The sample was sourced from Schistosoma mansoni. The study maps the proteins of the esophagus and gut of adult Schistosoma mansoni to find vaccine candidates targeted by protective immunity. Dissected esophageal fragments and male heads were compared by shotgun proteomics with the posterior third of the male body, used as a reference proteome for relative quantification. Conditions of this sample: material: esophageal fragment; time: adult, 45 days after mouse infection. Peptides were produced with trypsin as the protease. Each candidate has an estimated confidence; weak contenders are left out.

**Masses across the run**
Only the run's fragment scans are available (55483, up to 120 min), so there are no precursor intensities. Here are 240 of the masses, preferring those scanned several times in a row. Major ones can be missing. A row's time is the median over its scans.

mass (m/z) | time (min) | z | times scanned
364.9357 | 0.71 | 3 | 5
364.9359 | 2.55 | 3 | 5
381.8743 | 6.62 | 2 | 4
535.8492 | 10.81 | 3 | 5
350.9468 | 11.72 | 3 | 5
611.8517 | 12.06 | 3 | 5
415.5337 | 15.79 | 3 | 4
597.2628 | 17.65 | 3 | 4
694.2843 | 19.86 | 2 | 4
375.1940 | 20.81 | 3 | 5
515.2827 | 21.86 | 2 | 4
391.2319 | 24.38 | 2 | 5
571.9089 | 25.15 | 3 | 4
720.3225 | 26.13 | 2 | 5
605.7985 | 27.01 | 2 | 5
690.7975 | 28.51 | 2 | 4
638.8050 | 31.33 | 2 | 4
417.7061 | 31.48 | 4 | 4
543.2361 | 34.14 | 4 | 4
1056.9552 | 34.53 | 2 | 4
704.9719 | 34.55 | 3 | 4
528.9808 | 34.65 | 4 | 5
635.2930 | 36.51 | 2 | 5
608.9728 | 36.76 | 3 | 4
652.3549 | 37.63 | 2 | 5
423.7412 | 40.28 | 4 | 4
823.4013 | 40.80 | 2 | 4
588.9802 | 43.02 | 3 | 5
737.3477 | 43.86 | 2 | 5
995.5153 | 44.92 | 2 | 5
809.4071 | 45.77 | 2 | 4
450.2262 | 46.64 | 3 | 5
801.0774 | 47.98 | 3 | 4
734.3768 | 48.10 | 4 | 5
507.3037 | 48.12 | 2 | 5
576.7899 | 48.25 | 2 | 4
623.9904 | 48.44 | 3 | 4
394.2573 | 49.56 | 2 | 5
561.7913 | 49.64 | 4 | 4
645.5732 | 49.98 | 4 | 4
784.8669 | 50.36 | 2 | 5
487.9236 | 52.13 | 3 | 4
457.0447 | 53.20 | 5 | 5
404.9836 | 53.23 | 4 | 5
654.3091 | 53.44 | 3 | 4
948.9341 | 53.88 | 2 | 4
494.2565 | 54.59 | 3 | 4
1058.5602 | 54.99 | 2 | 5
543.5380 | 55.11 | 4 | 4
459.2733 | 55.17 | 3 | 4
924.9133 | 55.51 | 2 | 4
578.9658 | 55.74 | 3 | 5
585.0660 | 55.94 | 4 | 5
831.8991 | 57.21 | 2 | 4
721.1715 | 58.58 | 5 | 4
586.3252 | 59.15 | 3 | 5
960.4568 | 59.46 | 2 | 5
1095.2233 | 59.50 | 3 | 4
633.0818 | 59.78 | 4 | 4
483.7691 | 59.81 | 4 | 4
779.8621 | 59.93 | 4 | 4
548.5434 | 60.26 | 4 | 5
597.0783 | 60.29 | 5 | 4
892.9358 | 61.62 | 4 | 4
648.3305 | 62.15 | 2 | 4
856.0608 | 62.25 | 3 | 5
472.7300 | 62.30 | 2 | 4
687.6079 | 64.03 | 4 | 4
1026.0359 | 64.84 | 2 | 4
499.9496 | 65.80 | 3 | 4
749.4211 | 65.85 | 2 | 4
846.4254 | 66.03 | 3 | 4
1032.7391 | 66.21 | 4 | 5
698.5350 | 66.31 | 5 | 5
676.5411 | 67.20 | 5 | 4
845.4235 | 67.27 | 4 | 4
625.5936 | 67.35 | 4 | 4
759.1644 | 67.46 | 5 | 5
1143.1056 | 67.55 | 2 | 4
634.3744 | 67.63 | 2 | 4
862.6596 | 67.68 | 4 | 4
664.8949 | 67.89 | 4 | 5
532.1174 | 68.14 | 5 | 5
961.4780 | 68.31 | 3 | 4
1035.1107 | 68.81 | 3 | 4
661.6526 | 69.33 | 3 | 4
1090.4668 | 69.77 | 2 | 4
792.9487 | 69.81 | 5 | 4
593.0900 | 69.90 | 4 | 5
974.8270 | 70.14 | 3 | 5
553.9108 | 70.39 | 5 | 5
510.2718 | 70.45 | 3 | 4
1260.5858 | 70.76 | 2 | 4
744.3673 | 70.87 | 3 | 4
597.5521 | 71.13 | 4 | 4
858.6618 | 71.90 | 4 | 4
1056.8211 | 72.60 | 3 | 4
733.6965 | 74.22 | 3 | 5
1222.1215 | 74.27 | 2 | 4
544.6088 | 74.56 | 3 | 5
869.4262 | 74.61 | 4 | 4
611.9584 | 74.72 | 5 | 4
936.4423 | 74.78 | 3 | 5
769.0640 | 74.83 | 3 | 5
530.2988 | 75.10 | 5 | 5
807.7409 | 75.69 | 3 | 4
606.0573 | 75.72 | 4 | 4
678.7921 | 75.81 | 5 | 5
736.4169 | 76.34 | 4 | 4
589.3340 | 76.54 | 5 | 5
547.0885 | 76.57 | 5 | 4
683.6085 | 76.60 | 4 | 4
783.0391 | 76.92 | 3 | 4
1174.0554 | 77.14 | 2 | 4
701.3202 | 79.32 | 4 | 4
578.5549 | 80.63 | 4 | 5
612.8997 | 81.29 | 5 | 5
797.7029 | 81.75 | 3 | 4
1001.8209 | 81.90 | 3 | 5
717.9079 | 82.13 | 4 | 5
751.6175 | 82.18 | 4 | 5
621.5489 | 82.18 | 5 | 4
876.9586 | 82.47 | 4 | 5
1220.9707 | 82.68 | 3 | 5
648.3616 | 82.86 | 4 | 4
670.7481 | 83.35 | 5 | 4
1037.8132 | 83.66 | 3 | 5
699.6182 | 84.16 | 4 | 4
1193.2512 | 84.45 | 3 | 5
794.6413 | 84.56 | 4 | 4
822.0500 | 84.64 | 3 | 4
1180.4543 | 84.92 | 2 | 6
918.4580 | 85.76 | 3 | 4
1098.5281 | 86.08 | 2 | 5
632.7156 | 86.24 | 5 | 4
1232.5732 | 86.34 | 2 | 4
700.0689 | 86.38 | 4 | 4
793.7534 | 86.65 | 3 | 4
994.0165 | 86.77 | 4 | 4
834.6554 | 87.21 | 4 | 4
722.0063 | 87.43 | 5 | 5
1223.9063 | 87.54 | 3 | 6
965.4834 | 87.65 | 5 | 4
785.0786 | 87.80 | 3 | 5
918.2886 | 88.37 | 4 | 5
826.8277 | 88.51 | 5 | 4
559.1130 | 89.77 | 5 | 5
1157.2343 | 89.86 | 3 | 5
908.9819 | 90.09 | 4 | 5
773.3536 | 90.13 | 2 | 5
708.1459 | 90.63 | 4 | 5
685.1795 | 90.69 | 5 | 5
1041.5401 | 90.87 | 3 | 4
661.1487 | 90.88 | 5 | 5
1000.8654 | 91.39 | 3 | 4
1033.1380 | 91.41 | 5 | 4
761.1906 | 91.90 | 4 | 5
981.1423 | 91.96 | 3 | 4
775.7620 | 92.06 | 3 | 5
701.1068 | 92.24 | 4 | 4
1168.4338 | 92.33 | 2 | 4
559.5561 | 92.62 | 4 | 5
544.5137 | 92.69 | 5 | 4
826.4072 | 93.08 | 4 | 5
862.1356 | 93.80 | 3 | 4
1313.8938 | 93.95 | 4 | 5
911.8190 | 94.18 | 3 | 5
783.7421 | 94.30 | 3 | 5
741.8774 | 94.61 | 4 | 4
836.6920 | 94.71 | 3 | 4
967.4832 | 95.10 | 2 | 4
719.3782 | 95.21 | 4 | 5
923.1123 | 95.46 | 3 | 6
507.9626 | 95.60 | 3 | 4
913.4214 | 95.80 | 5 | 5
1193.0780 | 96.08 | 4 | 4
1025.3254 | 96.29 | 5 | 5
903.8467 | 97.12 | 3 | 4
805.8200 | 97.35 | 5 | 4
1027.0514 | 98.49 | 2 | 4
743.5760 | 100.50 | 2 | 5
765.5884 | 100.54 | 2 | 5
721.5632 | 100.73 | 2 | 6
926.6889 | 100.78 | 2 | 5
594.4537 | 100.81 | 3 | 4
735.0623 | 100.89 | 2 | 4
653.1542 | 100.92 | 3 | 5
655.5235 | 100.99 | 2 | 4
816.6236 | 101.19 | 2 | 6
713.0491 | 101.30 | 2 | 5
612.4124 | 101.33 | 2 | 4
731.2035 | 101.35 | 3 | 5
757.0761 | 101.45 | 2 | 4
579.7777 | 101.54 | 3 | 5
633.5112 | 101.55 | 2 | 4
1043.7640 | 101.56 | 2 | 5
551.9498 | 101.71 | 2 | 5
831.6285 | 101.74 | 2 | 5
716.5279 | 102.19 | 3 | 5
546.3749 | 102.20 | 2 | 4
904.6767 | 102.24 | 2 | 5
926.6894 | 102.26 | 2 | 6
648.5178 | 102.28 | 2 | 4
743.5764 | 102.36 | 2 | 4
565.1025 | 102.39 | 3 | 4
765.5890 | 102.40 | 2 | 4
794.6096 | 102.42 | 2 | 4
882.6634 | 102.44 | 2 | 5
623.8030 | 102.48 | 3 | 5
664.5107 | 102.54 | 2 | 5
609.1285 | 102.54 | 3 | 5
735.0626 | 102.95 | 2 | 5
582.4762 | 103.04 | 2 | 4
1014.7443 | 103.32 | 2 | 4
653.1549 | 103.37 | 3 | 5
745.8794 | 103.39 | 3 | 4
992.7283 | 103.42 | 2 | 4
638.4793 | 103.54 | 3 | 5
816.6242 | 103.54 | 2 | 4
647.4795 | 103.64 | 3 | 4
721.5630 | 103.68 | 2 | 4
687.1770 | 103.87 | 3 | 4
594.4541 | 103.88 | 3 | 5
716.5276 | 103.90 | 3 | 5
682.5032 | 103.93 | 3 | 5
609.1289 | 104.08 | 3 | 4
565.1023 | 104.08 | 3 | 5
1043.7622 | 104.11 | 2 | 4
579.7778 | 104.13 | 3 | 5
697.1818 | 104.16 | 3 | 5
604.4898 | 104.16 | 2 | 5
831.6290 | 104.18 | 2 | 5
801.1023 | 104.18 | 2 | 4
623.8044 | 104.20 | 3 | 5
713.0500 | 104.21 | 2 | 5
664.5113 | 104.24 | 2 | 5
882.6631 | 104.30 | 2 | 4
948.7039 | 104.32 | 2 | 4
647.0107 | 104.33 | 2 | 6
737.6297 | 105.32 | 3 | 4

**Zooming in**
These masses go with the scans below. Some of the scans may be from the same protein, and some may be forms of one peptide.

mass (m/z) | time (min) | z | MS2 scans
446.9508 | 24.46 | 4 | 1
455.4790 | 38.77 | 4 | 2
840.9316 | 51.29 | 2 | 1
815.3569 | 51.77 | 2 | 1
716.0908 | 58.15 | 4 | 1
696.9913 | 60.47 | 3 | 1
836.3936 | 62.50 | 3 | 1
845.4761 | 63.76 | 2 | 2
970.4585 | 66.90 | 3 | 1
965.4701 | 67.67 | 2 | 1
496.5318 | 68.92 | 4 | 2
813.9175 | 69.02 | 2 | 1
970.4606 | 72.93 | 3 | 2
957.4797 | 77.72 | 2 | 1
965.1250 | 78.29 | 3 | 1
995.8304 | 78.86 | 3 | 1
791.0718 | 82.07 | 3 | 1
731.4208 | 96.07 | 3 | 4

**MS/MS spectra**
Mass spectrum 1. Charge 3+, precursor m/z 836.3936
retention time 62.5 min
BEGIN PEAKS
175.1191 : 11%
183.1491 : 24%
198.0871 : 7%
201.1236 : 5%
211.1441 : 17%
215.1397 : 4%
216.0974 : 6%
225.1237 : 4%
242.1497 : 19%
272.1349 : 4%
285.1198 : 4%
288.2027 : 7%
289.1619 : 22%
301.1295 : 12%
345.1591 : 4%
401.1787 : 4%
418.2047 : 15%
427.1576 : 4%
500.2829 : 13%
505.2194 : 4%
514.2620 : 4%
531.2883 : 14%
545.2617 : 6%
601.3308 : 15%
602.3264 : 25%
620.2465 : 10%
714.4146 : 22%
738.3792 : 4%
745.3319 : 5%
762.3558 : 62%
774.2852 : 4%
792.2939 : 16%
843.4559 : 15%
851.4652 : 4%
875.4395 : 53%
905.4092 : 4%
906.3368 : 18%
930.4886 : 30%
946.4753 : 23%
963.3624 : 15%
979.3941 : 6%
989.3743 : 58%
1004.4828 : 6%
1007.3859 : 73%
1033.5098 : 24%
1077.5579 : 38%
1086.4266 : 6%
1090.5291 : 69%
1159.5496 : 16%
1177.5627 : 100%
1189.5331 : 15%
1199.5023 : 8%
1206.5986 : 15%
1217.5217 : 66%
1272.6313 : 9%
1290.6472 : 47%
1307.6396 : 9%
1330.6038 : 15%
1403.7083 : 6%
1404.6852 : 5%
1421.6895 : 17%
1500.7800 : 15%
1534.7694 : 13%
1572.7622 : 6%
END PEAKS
Proposed sequence: HYGFDGDNTPIISGSALC[+57.0215]ALENR
Confidence in the match: very high
Source protein: Elongation factor Tu (G4V780)
Identified fragments: 175.1191: y1 +R; 289.1619: y2 +N; 418.2047: y3 +E; 531.2883: y4 +L; 602.3264: y5 +A; 762.3558: y6 +C[+57.0215]; 875.4395: y7 +L; 946.4753: y8 +A; 1033.5098: y9 +S; 1090.5291: y10 +G; 1177.5627: y11 +S; 1290.6472: y12 +I; 1500.7800: y14 +PI; 301.1295: b2 +HY; 505.2194: b4 +GF; 620.2465: b5 +D; 792.2939: b7 +GD; 906.3368: b8 +N; 1007.3859: b9 +T; 1217.5217: b11 +PI; 1330.6038: b12 +I; 272.1349: y2-17; 401.1787: y3-17; 514.2620: y4-17; 745.3319: y6-17; 1159.5496: y11-18; 1272.6313: y12-18; 774.2852: b7-18; 989.3743: b9-18; 1086.4266: b10-18; 1199.5023: b11-18; 979.3941: a9; 1189.5331: a11; 183.1491: internal PI-28; 198.0871: internal NT-18; 201.1236: internal IS; 211.1441: internal PI; 216.0974: internal NT; 345.1591: internal ALC[+57.0215]

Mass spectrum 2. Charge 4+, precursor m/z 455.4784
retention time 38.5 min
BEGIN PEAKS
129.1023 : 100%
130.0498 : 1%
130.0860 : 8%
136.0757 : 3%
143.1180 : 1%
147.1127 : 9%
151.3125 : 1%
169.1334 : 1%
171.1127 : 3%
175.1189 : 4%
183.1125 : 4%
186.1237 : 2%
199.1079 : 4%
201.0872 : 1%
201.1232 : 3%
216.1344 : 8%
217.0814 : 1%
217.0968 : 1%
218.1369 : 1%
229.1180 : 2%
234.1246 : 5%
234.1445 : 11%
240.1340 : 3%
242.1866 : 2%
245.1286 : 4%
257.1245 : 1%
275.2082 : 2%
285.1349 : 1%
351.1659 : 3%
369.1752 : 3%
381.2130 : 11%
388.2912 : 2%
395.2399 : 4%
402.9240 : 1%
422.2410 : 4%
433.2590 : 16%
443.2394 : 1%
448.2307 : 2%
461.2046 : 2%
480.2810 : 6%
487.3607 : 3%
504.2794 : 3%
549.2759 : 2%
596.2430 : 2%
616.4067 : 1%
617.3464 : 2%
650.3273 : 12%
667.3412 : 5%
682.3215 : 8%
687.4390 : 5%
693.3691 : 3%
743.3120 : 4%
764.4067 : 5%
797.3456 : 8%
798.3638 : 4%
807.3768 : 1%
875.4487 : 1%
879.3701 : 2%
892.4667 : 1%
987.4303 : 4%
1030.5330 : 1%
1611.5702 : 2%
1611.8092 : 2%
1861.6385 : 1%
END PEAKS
Proposed sequence: SKPFTDNHQFHVFSK
Confidence in the match: very high
Source protein: Elongation factor Tu (G4V780)
Identified fragments: 147.1127: y1 +K; 234.1445: y2 +S; 381.2130: y3 +F; 480.2810: y4 +V; 617.3464: y5 +H; 764.4067: y6 +F; 892.4667: y7 +Q; 216.1344: b2 +SK; 129.1023: y1-18; 130.0860: y1-17; 875.4487: y7-17; 199.1079: b2-17; 461.2046: internal PFTD

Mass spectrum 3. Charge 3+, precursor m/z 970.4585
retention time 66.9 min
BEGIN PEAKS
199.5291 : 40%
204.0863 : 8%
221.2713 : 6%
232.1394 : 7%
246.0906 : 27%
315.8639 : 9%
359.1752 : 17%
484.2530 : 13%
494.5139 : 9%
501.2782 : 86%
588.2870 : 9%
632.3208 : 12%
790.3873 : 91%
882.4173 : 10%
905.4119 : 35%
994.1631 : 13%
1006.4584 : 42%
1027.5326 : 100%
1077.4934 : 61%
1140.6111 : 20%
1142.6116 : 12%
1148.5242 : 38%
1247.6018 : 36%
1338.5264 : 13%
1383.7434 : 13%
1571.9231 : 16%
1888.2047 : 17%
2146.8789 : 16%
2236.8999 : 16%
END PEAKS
Proposed sequence: NMITGANQM[+15.9949]EC[+57.0215]AILVVAATDGTMPQTR
Confidence in the match: high
Source protein: Elongation factor Tu (G4V780)
Identified fragments: 501.2782: y4; 632.3208: y5 +M; 790.3873: y7 +GT; 905.4119: y8 +D; 1006.4584: y9 +T; 1077.4934: y10 +A; 1148.5242: y11 +A; 1247.6018: y12 +V; 246.0906: b2 +NM; 359.1752: b3 +I; 588.2870: b6 +TGA; 484.2530: y4-17

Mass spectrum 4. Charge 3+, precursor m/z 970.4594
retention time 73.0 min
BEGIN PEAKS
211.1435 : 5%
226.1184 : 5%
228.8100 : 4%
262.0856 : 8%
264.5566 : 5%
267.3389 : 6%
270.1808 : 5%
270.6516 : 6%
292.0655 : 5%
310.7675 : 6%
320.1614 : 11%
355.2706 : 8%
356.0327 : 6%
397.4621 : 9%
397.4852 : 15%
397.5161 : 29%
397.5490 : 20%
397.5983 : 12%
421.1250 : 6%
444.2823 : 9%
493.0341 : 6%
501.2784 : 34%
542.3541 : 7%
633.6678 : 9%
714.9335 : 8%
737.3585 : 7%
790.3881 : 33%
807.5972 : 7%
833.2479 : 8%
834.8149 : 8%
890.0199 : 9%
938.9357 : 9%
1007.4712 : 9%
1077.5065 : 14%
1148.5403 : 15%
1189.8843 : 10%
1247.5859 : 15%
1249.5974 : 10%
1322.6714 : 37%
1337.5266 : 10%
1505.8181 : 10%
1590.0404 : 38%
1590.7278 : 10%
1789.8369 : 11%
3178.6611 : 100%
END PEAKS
The same precursor as scan 3, but 6 min later. A modification may sit on another residue here, which would move the fragments between the two sites. The peaks in common include scan 3's y4, y7, y10 and y11.
Proposed sequence: NM[+15.9949]ITGANQMEC[+57.0215]AILVVAATDGTMPQTR
Confidence in the match: moderate
Also possible: NMITGANQM[+15.9949]EC[+57.0215]AILVVAATDGTMPQTR (very low)
Localization is not certain.
Source protein: Elongation factor Tu (G4V780)
Identified fragments under the best match: 501.2784: y4; 790.3881: y7 +GTM; 1077.5065: y10 +ATD; 1148.5403: y11 +A; 262.0856: b2 +NM[+15.9949]; 1337.5266: b12; 270.1808: internal VVA

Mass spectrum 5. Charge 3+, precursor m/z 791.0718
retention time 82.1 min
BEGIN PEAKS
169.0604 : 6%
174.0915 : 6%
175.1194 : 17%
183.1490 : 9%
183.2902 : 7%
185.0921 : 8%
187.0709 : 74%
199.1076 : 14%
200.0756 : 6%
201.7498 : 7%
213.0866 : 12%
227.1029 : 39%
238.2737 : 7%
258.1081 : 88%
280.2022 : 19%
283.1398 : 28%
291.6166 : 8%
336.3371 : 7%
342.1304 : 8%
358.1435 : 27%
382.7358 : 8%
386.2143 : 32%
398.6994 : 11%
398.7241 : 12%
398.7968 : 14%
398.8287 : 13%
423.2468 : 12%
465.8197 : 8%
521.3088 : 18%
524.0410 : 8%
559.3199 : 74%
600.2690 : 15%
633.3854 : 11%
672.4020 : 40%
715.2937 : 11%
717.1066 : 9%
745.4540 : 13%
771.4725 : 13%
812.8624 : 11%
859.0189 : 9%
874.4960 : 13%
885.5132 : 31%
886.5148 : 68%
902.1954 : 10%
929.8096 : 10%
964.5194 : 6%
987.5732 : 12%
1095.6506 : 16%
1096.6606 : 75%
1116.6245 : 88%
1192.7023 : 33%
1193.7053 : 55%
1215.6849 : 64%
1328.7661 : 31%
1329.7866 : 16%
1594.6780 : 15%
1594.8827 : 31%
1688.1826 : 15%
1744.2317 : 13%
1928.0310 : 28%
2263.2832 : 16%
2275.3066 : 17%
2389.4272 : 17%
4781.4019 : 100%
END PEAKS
Proposed sequence: ADAADPEMLELVELEIRDTLK
Confidence in the match: high
Source protein: Elongation factor Tu (G4V780)
Identified fragments: 745.4540: y6; 874.4960: y7 +E; 987.5732: y8 +L; 1116.6245: y9 +E; 1215.6849: y10 +V; 1328.7661: y11 +L; 1928.0310: y16; 964.5194: y16^2+; 187.0709: b2 +AD; 258.1081: b3 +A; 169.0604: b2-18; 342.1304: internal DPE; 358.1435: internal PEM; 600.2690: internal PEMLE

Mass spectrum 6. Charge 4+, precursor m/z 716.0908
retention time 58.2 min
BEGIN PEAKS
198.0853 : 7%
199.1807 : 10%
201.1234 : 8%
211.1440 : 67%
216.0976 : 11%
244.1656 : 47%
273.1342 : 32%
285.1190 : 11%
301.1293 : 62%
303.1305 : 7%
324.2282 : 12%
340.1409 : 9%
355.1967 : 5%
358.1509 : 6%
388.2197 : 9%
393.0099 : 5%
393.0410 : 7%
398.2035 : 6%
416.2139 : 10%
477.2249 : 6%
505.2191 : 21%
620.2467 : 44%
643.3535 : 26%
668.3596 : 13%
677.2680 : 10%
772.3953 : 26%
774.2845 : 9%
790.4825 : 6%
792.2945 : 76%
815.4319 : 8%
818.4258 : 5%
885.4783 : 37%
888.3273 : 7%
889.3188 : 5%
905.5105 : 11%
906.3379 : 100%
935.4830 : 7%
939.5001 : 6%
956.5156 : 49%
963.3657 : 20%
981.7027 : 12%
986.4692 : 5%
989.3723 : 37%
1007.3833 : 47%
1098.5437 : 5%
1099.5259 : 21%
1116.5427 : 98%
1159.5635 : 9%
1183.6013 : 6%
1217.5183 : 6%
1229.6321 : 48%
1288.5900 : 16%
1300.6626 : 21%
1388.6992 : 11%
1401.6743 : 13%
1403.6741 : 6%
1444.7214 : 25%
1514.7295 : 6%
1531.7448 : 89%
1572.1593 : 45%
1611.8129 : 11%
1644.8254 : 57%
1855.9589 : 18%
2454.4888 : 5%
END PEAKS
Compared with scan 1, the neutral mass is about 354.18 Da heavier. Recurring here: scan 1's b2, b4, b5, b7, b8, b9 and b11. Shifted by that mass: that scan's y3 to 772.3953 (y6 here), y4 to 885.4783 (y7 here), y5 to 956.5156 (y8 here), y6 to 1116.5427 (y9 here), y7 to 1229.6321 (y10 here).
Proposed sequence: HYGFDGDNTPIISGSALC[+57.0215]ALENREPK
Confidence in the match: very high
Source protein: Elongation factor Tu (G4V780)
Identified fragments: 244.1656: y2 +PK; 643.3535: y5 +NRE; 772.3953: y6 +E; 885.4783: y7 +L; 956.5156: y8 +A; 1116.5427: y9 +C[+57.0215]; 1229.6321: y10 +L; 1300.6626: y11 +A; 1444.7214: y13 +GS; 1531.7448: y14 +S; 1644.8254: y15 +I; 301.1293: b2 +HY; 358.1509: b3 +G; 505.2191: b4 +F; 620.2467: b5 +D; 677.2680: b6 +G; 792.2945: b7 +D; 906.3379: b8 +N; 1007.3833: b9 +T; 1217.5183: b11 +PI; 355.1967: y3-18; 1098.5437: y9-18; 1099.5259: y9-17; 1514.7295: y14-17; 340.1409: b3-18; 774.2845: b7-18; 888.3273: b8-18; 889.3188: b8-17; 989.3723: b9-18; 273.1342: a2; 477.2249: a4; 198.0853: internal NT-18; 201.1234: internal IS; 211.1440: internal PI; 216.0976: internal NT; 303.1305: internal SGSA; 324.2282: internal PII
Probable co-eluting peptide: EAPIKEGKLDYDGFVNLIK, charge 3, m/z 717.06; its peaks: 668.3596: b6; 790.4825: y7; 905.5105: y8; 1183.6013: y10

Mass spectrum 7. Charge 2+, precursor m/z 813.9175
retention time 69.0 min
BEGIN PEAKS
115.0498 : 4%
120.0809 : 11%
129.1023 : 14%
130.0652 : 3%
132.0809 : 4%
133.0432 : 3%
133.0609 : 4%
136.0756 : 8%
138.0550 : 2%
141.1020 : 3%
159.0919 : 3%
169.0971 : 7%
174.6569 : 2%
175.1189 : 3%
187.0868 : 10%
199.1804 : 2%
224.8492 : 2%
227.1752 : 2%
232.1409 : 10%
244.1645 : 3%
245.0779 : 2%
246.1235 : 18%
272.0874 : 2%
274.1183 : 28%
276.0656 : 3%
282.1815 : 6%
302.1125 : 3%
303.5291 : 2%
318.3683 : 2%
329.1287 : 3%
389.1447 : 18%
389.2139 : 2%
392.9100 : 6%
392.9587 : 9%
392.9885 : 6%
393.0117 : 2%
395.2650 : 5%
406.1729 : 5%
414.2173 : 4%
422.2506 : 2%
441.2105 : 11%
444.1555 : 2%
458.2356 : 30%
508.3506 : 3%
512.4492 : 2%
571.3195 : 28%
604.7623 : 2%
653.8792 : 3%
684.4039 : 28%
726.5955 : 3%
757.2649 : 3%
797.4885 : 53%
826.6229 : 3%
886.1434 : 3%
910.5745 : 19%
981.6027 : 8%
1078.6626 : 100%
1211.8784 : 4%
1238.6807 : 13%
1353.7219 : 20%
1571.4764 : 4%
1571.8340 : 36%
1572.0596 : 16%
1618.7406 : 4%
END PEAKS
Proposed sequence: SWDC[+57.0215]PAILILPEGR
Confidence in the match: very high
Source protein: Elongation factor Tu (G4V780)
Identified fragments: 175.1189: y1 +R; 232.1409: y2 +G; 458.2356: y4 +PE; 571.3195: y5 +L; 684.4039: y6 +I; 797.4885: y7 +L; 910.5745: y8 +I; 981.6027: y9 +A; 1078.6626: y10 +P; 1353.7219: y12 +DC[+57.0215]; 274.1183: b2 +SW; 389.1447: b3 +D; 441.2105: y4-17; 246.1235: a2; 141.1020: internal PA-28; 169.0971: internal PA; 199.1804: internal IL-28; 227.1752: internal IL; 276.0656: internal DC[+57.0215]; 282.1815: internal PAI; 302.1125: internal WD; 329.1287: internal C[+57.0215]PA; 395.2650: internal PAIL; 444.1555: internal DC[+57.0215]PA; 508.3506: internal PAILI; 133.0432: imm C(cam); 159.0919: imm W

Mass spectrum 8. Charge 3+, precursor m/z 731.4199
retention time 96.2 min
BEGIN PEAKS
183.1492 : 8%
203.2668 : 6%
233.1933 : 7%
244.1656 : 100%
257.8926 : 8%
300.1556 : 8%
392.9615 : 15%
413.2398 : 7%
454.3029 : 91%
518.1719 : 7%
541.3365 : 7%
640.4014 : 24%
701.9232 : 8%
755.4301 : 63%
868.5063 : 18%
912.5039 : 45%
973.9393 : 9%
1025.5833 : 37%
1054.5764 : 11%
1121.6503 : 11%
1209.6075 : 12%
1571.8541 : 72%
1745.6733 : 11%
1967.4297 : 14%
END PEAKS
Proposed sequence: LGIEKIEELLDAIDSVPLPK
Confidence in the match: very high
Source protein: Elongation factor Tu (G4V780)
Identified fragments: 244.1656: y2 +PK; 454.3029: y4 +PL; 640.4014: y6 +SV; 755.4301: y7 +D; 868.5063: y8 +I; 1054.5764: y10 +DA; 413.2398: b4; 541.3365: b5 +K; 912.5039: b8 +IEE; 1025.5833: b9 +L; 1121.6503: b10-17; 300.1556: internal GIE

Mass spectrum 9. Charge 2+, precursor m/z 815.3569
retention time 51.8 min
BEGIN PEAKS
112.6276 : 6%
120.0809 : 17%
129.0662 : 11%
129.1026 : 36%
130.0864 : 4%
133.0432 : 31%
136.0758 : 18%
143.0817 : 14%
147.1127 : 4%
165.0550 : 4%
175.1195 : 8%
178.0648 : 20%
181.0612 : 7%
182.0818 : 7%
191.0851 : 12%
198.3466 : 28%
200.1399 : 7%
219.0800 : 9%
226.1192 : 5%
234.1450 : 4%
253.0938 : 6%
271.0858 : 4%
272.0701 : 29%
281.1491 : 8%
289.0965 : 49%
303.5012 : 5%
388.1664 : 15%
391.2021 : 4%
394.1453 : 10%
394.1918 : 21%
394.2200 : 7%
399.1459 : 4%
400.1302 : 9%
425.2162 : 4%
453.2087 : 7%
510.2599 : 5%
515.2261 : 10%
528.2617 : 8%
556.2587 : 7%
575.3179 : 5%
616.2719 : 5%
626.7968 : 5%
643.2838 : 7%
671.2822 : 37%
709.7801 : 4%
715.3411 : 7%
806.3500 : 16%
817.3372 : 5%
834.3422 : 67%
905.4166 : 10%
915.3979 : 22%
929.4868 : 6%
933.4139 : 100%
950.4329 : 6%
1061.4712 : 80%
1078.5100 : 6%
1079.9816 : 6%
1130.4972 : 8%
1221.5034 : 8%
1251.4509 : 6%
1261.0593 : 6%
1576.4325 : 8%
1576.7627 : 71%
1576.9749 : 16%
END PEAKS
Proposed sequence: SMSIHDYVQC[+57.0215]QVY
Confidence in the match: very high
Source protein: Elongation factor Tu (G4V780)
Identified fragments: 182.0818: y1 +Y; 281.1491: y2 +V; 219.0800: b2 +SM; 556.2587: b5 +SIH; 671.2822: b6 +D; 834.3422: b7 +Y; 933.4139: b8 +V; 1061.4712: b9 +Q; 1221.5034: b10 +C[+57.0215]; 915.3979: b8-18; 191.0851: a2; 528.2617: a5; 643.2838: a6; 905.4166: a8; 806.3500: precursor-18^2+; 388.1664: internal VQC[+57.0215]; 453.2087: internal SIHD; 515.2261: internal HDYV; 133.0432: imm C(cam); 136.0758: imm Y

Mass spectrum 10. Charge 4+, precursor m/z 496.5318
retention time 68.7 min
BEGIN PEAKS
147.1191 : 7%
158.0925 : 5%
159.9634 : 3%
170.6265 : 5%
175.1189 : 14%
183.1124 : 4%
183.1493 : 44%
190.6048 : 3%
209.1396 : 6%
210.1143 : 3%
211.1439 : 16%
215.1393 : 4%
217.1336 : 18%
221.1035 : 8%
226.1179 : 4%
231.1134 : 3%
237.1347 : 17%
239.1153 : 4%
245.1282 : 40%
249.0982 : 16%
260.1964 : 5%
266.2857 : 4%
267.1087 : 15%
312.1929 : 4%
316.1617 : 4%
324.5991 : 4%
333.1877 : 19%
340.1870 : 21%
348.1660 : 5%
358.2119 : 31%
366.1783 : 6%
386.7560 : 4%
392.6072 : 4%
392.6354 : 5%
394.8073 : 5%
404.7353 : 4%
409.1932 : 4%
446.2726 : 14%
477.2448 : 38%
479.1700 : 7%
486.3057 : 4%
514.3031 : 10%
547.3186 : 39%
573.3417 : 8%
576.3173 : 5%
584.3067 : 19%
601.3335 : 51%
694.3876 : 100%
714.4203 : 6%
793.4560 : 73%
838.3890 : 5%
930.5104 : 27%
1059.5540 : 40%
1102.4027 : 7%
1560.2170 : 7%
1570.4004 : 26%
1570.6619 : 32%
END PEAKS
Proposed sequence: DKPFLLPIEHVFTITGR
Confidence in the match: very high
Source protein: Elongation factor Tu (G4V780)
Identified fragments: 175.1189: y1 +R; 333.1877: y3 +TG; 446.2726: y4 +I; 547.3186: y5 +T; 694.3876: y6 +F; 793.4560: y7 +V; 930.5104: y8 +H; 1059.5540: y9 +E; 601.3335: b5; 714.4203: b6 +L; 158.0925: y1-17; 316.1617: y3-17; 226.1179: b2-18; 584.3067: b5-17; 573.3417: a5; 183.1493: internal LP-28; 209.1396: internal HV-28; 211.1439: internal LP; 215.1393: internal TI; 217.1336: internal PF-28; 237.1347: internal HV; 239.1153: internal EH-28; 245.1282: internal PF; 249.0982: internal EH-18; 267.1087: internal EH; 340.1870: internal PIE; 348.1660: internal EHV-18; 358.2119: internal PFL; 366.1783: internal EHV; 477.2448: internal PIEH; 486.3057: internal KPFL; 576.3173: internal PIEHV

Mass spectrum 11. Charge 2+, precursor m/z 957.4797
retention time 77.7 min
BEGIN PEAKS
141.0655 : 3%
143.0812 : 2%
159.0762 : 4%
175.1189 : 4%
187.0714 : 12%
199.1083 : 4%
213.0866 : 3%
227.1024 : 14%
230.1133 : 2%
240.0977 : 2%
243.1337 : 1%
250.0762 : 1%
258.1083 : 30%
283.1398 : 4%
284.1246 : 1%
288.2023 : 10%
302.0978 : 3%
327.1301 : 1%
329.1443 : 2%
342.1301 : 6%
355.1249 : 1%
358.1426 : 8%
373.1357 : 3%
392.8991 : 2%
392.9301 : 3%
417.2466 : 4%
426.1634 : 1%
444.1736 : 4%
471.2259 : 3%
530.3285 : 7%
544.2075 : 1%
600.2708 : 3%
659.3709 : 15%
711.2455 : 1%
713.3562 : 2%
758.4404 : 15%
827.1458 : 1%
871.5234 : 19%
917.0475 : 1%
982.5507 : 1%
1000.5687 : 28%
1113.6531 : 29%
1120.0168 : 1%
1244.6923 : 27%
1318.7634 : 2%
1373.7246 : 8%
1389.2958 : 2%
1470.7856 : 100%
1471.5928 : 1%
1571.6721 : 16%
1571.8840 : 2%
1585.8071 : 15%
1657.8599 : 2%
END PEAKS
Compared with scan 5, the neutral mass is about 457.25 Da lighter. Shared peaks include that scan's b2 and b3. Shifted by that mass: that scan's y6 to 288.2023 (y2 here), y7 to 417.2466 (y3 here), y8 to 530.3285 (y4 here), y9 to 659.3709 (y5 here), y10 to 758.4404 (y6 here).
Proposed sequence: ADAADPEMLELVELEIR
Confidence in the match: very high
Source protein: Elongation factor Tu (G4V780)
Identified fragments: 175.1189: y1 +R; 288.2023: y2 +I; 417.2466: y3 +E; 530.3285: y4 +L; 659.3709: y5 +E; 758.4404: y6 +V; 871.5234: y7 +L; 1000.5687: y8 +E; 1113.6531: y9 +L; 1244.6923: y10 +M; 1373.7246: y11 +E; 1470.7856: y12 +P; 1585.8071: y13 +D; 187.0714: b2 +AD; 258.1083: b3 +A; 329.1443: b4 +A; 444.1736: b5 +D; 982.5507: y8-18; 240.0977: b3-18; 426.1634: b5-18; 159.0762: a2; 230.1133: a3; 143.0812: internal AA; 199.1083: internal PE-28; 213.0866: internal DP; 227.1024: internal PE; 243.1337: internal LE; 284.1246: internal ADP; 342.1301: internal DPE; 358.1426: internal PEM; 373.1357: internal DAAD; 471.2259: internal PEML; 600.2708: internal PEMLE; 713.3562: internal PEMLEL

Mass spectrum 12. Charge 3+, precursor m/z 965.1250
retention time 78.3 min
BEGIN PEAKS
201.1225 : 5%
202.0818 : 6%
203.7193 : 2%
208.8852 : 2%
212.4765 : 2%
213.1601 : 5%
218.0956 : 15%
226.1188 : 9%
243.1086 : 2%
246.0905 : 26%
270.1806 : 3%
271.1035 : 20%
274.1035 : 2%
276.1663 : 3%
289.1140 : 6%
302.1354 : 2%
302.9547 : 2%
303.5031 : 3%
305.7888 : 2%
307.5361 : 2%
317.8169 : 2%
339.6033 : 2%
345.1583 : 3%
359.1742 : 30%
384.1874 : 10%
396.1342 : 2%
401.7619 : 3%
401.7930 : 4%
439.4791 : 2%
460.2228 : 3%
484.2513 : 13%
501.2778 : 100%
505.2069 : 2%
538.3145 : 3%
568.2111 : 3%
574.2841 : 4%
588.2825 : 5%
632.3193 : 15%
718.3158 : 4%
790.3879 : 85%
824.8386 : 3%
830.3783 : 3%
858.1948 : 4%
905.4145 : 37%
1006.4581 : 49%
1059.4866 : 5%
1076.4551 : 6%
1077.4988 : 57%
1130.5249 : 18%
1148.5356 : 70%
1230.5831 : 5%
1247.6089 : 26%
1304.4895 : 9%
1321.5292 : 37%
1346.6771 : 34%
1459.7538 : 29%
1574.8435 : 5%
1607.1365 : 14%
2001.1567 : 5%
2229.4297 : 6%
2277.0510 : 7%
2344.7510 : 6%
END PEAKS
Relative to scan 3, this peptide measures about 16.00 Da lighter. Recurring here: scan 3's y4, y5, y7, y8, y9, y10, y11 and y12.
Proposed sequence: NMITGANQMEC[+57.0215]AILVVAATDGTMPQTR
Confidence in the match: very high
Source protein: Elongation factor Tu (G4V780)
Identified fragments: 276.1663: y2 +TR; 501.2778: y4 +PQ; 632.3193: y5 +M; 790.3879: y7 +GT; 905.4145: y8 +D; 1006.4581: y9 +T; 1077.4988: y10 +A; 1148.5356: y11 +A; 1247.6089: y12 +V; 1346.6771: y13 +V; 1459.7538: y14 +L; 246.0905: b2 +NM; 359.1742: b3 +I; 460.2228: b4 +T; 588.2825: b6 +GA; 830.3783: b8 +NQ; 1321.5292: b12; 484.2513: y4-17; 1059.4866: y10-18; 1130.5249: y11-18; 1230.5831: y12-17; 218.0956: a2; 213.1601: internal LV; 226.1188: internal PQ; 243.1086: internal NQ; 270.1806: internal VVA; 274.1035: internal TDG; 345.1583: internal C[+57.0215]AI

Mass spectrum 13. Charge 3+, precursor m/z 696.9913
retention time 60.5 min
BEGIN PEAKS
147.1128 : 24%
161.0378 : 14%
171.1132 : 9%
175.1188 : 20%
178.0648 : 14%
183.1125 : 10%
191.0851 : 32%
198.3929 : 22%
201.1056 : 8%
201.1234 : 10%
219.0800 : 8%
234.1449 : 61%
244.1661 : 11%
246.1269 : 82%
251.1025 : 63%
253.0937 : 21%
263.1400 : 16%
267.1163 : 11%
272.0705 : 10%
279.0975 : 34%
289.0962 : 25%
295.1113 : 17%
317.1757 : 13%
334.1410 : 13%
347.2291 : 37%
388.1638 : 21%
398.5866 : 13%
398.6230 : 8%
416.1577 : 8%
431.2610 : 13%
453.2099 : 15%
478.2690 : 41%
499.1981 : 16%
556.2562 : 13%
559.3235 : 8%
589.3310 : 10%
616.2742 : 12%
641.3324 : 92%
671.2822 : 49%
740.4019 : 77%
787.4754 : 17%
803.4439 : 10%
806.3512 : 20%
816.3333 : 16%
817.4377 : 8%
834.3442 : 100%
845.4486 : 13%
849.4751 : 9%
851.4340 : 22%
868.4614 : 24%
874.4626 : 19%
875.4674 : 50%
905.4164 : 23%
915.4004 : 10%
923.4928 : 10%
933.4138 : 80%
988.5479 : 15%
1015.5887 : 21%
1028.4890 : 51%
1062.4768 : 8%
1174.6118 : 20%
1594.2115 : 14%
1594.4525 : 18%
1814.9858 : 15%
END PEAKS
Against scan 9, this peptide measures about 459.25 Da heavier. The peaks in common include scan 9's b2, b5, b6, b7 and b8. Moved by the same mass: scan 9's y1 to 641.3324 (y5 here), y2 to 740.4019 (y6 here).
Proposed sequence: SMSIHDYVQC[+57.0215]QVYMLSK
Confidence in the match: very high
Source protein: Elongation factor Tu (G4V780)
Identified fragments: 147.1128: y1 +K; 234.1449: y2 +S; 347.2291: y3 +L; 478.2690: y4 +M; 641.3324: y5 +Y; 740.4019: y6 +V; 868.4614: y7 +Q; 1028.4890: y8 +C[+57.0215]; 219.0800: b2 +SM; 556.2562: b5 +SIH; 671.2822: b6 +D; 834.3442: b7 +Y; 933.4138: b8 +V; 806.3512: b13^2+; 851.4340: y7-17; 816.3333: b7-18; 915.4004: b8-18; 191.0851: a2; 905.4164: a8; 183.1125: internal SI-18; 201.1234: internal SI; 251.1025: internal DY-28; 253.0937: internal HD; 263.1400: internal YV; 267.1163: internal YM-28; 279.0975: internal DY; 289.0962: internal QC[+57.0215]; 295.1113: internal YM; 388.1638: internal VQC[+57.0215]; 416.1577: internal HDY; 453.2099: internal SIHD

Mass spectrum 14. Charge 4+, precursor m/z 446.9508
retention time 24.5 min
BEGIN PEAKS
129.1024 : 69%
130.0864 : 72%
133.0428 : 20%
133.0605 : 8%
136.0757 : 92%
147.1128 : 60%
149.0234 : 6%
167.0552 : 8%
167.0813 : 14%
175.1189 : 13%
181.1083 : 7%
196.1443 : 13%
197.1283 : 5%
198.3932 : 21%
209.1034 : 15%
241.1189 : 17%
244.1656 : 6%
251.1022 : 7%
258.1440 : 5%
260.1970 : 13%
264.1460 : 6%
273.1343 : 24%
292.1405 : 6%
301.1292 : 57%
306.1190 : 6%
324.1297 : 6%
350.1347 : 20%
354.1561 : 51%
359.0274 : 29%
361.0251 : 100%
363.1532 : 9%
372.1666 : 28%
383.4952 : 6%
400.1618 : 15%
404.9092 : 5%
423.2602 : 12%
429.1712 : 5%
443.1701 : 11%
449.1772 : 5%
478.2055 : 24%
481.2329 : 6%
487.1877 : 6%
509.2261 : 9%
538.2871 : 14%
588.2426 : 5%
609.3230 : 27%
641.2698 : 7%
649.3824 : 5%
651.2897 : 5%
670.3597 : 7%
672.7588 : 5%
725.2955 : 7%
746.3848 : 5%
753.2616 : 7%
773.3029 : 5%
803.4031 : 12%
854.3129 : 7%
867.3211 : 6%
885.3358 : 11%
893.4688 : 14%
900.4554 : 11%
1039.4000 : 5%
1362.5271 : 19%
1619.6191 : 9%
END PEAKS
Proposed sequence: HYAHTDC[+57.0215]PGHADYIK
Confidence in the match: very high
Source protein: Elongation factor Tu (G4V780)
Identified fragments: 147.1128: y1 +K; 260.1970: y2 +I; 423.2602: y3 +Y; 538.2871: y4 +D; 609.3230: y5 +A; 746.3848: y6 +H; 803.4031: y7 +G; 900.4554: y8 +P; 301.1292: b2 +HY; 372.1666: b3 +A; 509.2261: b4 +H; 725.2955: b6 +TD; 363.1532: b6^2+; 885.3358: b7 +C[+57.0215]; 443.1701: b7^2+; 1039.4000: b9 +PG; 1362.5271: b12 +HAD; 129.1024: y1-18; 130.0864: y1-17; 354.1561: b3-18; 867.3211: b7-18; 672.7588: b12-18^2+; 273.1343: a2; 481.2329: a4; 181.1083: internal AH-28; 209.1034: internal AH; 292.1405: internal PGH; 324.1297: internal HAD; 350.1347: internal ADY; 478.2055: internal PGHAD; 641.2698: internal PGHADY; 133.0428: imm C(cam); 136.0757: imm Y

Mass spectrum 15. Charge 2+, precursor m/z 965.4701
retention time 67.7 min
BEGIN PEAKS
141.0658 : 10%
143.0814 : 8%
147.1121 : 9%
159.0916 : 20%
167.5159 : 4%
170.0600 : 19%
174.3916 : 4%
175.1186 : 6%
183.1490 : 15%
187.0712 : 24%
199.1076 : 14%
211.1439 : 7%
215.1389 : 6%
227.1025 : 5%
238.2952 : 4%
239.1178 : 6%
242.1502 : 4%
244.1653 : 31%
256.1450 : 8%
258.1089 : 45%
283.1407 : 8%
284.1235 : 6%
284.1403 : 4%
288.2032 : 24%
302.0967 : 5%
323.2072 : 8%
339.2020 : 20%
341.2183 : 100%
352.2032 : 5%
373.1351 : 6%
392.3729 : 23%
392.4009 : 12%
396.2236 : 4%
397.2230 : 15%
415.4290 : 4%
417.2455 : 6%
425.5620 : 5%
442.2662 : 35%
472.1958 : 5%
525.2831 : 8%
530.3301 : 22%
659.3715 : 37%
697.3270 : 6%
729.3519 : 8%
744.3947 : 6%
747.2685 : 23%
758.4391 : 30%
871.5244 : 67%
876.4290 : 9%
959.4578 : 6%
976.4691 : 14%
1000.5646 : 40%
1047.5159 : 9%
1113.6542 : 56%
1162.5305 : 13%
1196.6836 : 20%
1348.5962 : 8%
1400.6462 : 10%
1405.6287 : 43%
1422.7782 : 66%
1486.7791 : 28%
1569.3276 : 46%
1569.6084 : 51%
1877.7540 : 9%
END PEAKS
Compared with scan 11, the neutral mass is about 15.98 Da heavier. The peaks in common include that scan's y2, y3, y4, y5, y6, y7, y8 and y9. Shifted by that mass: that scan's y12 to 1486.7791.
Proposed sequence: ADAADPEM[+15.9949]LELVELEIR
Confidence in the match: high
Source protein: Elongation factor Tu (G4V780)
Identified fragments: 175.1186: y1 +R; 288.2032: y2 +I; 417.2455: y3 +E; 530.3301: y4 +L; 659.3715: y5 +E; 758.4391: y6 +V; 871.5244: y7 +L; 1000.5646: y8 +E; 1113.6542: y9 +L; 1486.7791: y12 +PEM[+15.9949]; 187.0712: b2 +AD; 258.1089: b3 +A; 1196.6836: y10-64; 1422.7782: y12-64; 284.1235: internal ADP; 373.1351: internal DAAD; 729.3519: internal PEM[+15.9949]LEL
Probable co-eluting peptide: WPLQGWDATFGGGDTPPK, charge 2, m/z 965.46; its peaks: 147.1121: y1; 244.1653: y2; 284.1403: b2; 341.2183: y3; 397.2230: b3; 442.2662: y4; 525.2831: b4; 976.4691: y10; 1047.5159: y11; 1162.5305: y12; 1405.6287: y14

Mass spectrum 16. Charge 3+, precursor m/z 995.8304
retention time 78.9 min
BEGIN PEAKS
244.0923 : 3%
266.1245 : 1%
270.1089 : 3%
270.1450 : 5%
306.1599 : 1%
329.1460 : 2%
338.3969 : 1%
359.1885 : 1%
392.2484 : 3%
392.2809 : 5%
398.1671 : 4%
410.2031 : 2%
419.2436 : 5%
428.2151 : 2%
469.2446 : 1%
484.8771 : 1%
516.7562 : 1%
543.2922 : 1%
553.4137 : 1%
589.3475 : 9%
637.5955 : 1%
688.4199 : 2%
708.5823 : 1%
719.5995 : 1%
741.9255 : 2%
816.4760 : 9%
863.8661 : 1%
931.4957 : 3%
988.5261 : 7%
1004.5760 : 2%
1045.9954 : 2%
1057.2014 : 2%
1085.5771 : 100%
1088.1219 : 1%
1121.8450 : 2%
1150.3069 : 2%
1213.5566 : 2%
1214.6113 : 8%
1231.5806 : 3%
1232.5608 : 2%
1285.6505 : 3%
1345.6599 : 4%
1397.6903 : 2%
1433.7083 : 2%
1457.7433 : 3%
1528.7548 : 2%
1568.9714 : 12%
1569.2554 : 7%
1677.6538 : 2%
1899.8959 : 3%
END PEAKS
Proposed sequence: STVTGIEMFHQLLDQAEPGDQVGILMR
Confidence in the match: high
Source protein: Elongation factor Tu (G4V780)
Identified fragments: 306.1599: y2 +MR; 419.2436: y3 +L; 589.3475: y5 +GI; 688.4199: y6 +V; 816.4760: y7 +Q; 931.4957: y8 +D; 988.5261: y9 +G; 1085.5771: y10 +P; 543.2922: y10^2+; 1214.6113: y11 +E; 1285.6505: y12 +A; 1528.7548: y14 +DQ; 1231.5806: b11; 1457.7433: b13 +LL; 270.1450: b3-18; 428.2151: b5-18; 1213.5566: b11-18; 1397.6903: b26-17^2+; 244.0923: internal DQ; 266.1245: internal HQ; 270.1089: internal PGD; 329.1460: internal QAE; 398.1671: internal PGDQ

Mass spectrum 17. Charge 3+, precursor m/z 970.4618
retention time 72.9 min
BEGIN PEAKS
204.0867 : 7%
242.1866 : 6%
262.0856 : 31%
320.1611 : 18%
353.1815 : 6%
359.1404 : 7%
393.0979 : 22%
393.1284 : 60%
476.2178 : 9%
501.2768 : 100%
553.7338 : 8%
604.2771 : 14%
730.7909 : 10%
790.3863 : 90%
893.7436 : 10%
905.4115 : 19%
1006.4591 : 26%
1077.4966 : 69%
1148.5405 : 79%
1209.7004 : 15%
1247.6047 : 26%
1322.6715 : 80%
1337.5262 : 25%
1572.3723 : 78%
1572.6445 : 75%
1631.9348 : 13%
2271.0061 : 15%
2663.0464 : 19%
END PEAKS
The same precursor as scan 3, but 6 min later. A modification may sit on another residue here, which would move the fragments between the two sites. The peaks in common include that scan's y4, y7, y8, y9, y10, y11 and y12.
Proposed sequence: NM[+15.9949]ITGANQMEC[+57.0215]AILVVAATDGTMPQTR
Confidence in the match: high
Source protein: Elongation factor Tu (G4V780)
Identified fragments: 501.2768: y4; 790.3863: y7 +GTM; 905.4115: y8 +D; 1006.4591: y9 +T; 1077.4966: y10 +A; 1148.5405: y11 +A; 1247.6047: y12 +V; 262.0856: b2 +NM[+15.9949]; 476.2178: b4 +IT; 604.2771: b6 +GA; 1337.5262: b12

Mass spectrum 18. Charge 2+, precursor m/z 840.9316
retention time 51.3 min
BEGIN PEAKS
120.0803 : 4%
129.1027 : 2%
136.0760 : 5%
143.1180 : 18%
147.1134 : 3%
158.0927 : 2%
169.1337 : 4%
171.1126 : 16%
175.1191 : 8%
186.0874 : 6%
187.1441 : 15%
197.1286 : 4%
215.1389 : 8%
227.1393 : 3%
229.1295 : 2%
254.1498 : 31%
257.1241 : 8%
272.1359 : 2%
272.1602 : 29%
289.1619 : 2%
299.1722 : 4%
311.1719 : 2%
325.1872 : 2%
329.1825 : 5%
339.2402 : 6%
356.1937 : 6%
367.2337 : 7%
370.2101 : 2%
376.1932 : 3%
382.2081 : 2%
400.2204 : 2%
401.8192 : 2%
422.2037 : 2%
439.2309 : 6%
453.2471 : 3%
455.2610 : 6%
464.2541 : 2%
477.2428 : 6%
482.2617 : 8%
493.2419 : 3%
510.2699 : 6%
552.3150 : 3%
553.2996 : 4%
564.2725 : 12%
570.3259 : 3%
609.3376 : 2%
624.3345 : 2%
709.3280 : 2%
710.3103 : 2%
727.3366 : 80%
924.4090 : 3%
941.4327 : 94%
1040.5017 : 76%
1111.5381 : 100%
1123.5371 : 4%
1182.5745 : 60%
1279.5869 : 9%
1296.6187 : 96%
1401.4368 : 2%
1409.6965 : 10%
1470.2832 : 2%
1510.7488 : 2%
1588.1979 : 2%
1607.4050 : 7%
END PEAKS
Proposed sequence: GITINAAVVDYSTSNR
Confidence in the match: very high
Source protein: Elongation factor Tu (G4V780)
Identified fragments: 175.1191: y1 +R; 289.1619: y2 +N; 376.1932: y3 +S; 477.2428: y4 +T; 564.2725: y5 +S; 727.3366: y6 +Y; 941.4327: y8 +VD; 1040.5017: y9 +V; 1111.5381: y10 +A; 1182.5745: y11 +A; 1296.6187: y12 +N; 1409.6965: y13 +I; 1510.7488: y14 +T; 171.1126: b2 +GI; 272.1602: b3 +T; 570.3259: b6 +INA; 158.0927: y1-17; 272.1359: y2-17; 709.3280: y6-18; 710.3103: y6-17; 924.4090: y8-17; 1279.5869: y12-17; 254.1498: b3-18; 367.2337: b4-18; 482.2617: b5-17; 552.3150: b6-18; 553.2996: b6-17; 624.3345: b7-17; 143.1180: a2; 186.0874: internal NA; 187.1441: internal IT-28; 197.1286: internal IT-18; 215.1389: internal IT; 257.1241: internal NAA; 299.1722: internal INA; 311.1719: internal TIN-18; 329.1825: internal TIN; 356.1937: internal NAAV; 370.2101: internal INAA; 400.2204: internal TINA; 136.0760: imm Y

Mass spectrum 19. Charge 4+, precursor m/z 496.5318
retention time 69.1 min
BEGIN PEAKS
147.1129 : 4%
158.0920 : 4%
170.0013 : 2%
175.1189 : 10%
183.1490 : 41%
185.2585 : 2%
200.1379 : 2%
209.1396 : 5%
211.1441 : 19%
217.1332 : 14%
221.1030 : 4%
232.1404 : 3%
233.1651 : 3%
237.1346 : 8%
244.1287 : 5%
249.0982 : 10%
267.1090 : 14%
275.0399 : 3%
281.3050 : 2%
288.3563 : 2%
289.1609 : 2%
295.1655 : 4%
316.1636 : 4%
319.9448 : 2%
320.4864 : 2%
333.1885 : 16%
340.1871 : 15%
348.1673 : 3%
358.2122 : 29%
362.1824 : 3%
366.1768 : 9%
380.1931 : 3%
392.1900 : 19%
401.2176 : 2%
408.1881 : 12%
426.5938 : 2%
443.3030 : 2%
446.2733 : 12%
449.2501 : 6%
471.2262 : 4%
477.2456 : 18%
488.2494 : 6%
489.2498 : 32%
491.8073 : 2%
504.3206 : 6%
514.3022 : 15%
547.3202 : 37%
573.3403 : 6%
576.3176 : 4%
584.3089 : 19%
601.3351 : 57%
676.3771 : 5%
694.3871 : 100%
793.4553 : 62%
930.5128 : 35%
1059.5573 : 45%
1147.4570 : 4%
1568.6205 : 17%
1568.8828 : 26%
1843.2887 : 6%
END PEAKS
Same precursor as scan 10 and at about the same time. The peaks in common include that scan's y1, y3, y4, y5, y6, y7, y8 and y9.
Proposed sequence: DKPFLLPIEHVFTITGR
Confidence in the match: very high
Source protein: Elongation factor Tu (G4V780)
Identified fragments: 175.1189: y1 +R; 232.1404: y2 +G; 333.1885: y3 +T; 446.2733: y4 +I; 547.3202: y5 +T; 694.3871: y6 +F; 793.4553: y7 +V; 930.5128: y8 +H; 1059.5573: y9 +E; 244.1287: b2 +DK; 488.2494: b4 +PF; 601.3351: b5 +L; 158.0920: y1-17; 316.1636: y3-17; 676.3771: y6-18; 471.2262: b4-17; 584.3089: b5-17; 573.3403: a5; 183.1490: internal LP-28; 209.1396: internal HV-28; 211.1441: internal LP; 237.1346: internal HV; 249.0982: internal EH-18; 267.1090: internal EH; 340.1871: internal PIE; 348.1673: internal EHV-18; 358.2122: internal PFL; 362.1824: internal IEH-18; 366.1768: internal EHV; 380.1931: internal IEH; 477.2456: internal PIEH; 576.3176: internal PIEHV

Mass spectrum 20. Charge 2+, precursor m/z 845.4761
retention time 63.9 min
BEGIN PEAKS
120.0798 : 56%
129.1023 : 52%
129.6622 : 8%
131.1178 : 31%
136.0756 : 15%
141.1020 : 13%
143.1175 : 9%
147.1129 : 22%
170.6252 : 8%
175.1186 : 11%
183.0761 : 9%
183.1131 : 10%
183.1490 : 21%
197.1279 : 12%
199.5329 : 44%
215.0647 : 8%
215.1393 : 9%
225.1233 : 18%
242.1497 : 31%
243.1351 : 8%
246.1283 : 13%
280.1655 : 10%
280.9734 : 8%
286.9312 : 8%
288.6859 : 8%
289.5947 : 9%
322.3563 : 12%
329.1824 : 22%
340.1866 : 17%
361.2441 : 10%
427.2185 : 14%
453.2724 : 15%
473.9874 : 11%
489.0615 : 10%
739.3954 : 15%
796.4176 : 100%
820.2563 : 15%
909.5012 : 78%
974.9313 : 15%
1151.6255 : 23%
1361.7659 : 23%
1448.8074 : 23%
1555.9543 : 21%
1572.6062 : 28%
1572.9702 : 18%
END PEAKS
Proposed sequence: LQSPIEIIGYSQTLK
Confidence in the match: very high
Source protein: Elongation factor Tu (G4V780)
Identified fragments: 147.1129: y1 +K; 361.2441: y3 +TL; 739.3954: y6 +YSQ; 796.4176: y7 +G; 909.5012: y8 +I; 1151.6255: y10 +EI; 1361.7659: y12 +PI; 1448.8074: y13 +S; 242.1497: b2 +LQ; 329.1824: b3 +S; 129.1023: y1-18; 225.1233: b2-17; 197.1279: internal TL-18; 215.1393: internal TL; 243.1351: internal IE; 340.1866: internal PIE; 427.2185: internal SPIE; 453.2724: internal PIEI; 136.0756: imm Y

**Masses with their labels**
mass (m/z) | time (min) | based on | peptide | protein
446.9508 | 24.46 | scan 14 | HYAHTDC[+57.0215]PGHADYIK | Elongation factor Tu (G4V780)
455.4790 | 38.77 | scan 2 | SKPFTDNHQFHVFSK | Elongation factor Tu (G4V780)
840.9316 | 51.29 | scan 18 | GITINAAVVDYSTSNR | Elongation factor Tu (G4V780)
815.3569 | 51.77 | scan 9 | SMSIHDYVQC[+57.0215]QVY | Elongation factor Tu (G4V780)
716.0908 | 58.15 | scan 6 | HYGFDGDNTPIISGSALC[+57.0215]ALENREPK | Elongation factor Tu (G4V780)
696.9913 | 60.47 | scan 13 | SMSIHDYVQC[+57.0215]QVYMLSK | Elongation factor Tu (G4V780)
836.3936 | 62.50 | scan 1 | HYGFDGDNTPIISGSALC[+57.0215]ALENR | Elongation factor Tu (G4V780)
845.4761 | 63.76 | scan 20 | LQSPIEIIGYSQTLK | Elongation factor Tu (G4V780)
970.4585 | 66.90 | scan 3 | NMITGANQM[+15.9949]EC[+57.0215]AILVVAATDGTMPQTR | Elongation factor Tu (G4V780)
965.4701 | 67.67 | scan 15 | ADAADPEM[+15.9949]LELVELEIR | Elongation factor Tu (G4V780)
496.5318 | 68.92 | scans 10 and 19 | DKPFLLPIEHVFTITGR | Elongation factor Tu (G4V780)
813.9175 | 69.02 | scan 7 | SWDC[+57.0215]PAILILPEGR | Elongation factor Tu (G4V780)
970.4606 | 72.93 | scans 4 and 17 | NM[+15.9949]ITGANQMEC[+57.0215]AILVVAATDGTMPQTR | Elongation factor Tu (G4V780)
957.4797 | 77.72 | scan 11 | ADAADPEMLELVELEIR | Elongation factor Tu (G4V780)
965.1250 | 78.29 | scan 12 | NMITGANQMEC[+57.0215]AILVVAATDGTMPQTR | Elongation factor Tu (G4V780)
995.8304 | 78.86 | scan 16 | STVTGIEMFHQLLDQAEPGDQVGILMR | Elongation factor Tu (G4V780)
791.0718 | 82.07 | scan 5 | ADAADPEMLELVELEIRDTLK | Elongation factor Tu (G4V780)
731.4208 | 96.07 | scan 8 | LGIEKIEELLDAIDSVPLPK | Elongation factor Tu (G4V780)

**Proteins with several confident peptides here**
- Scans 1, 2, 3, 4, 5, 6, 7, 8, 9, 10, 11, 12, 13, 14, 15, 16, 17, 18, 19 and 20: 15 peptides of Elongation factor Tu (G4V780). These scans cover residues 95-152, 173-239, 243-259, 274-315, 333-349 and 355-383 of its 438 residues.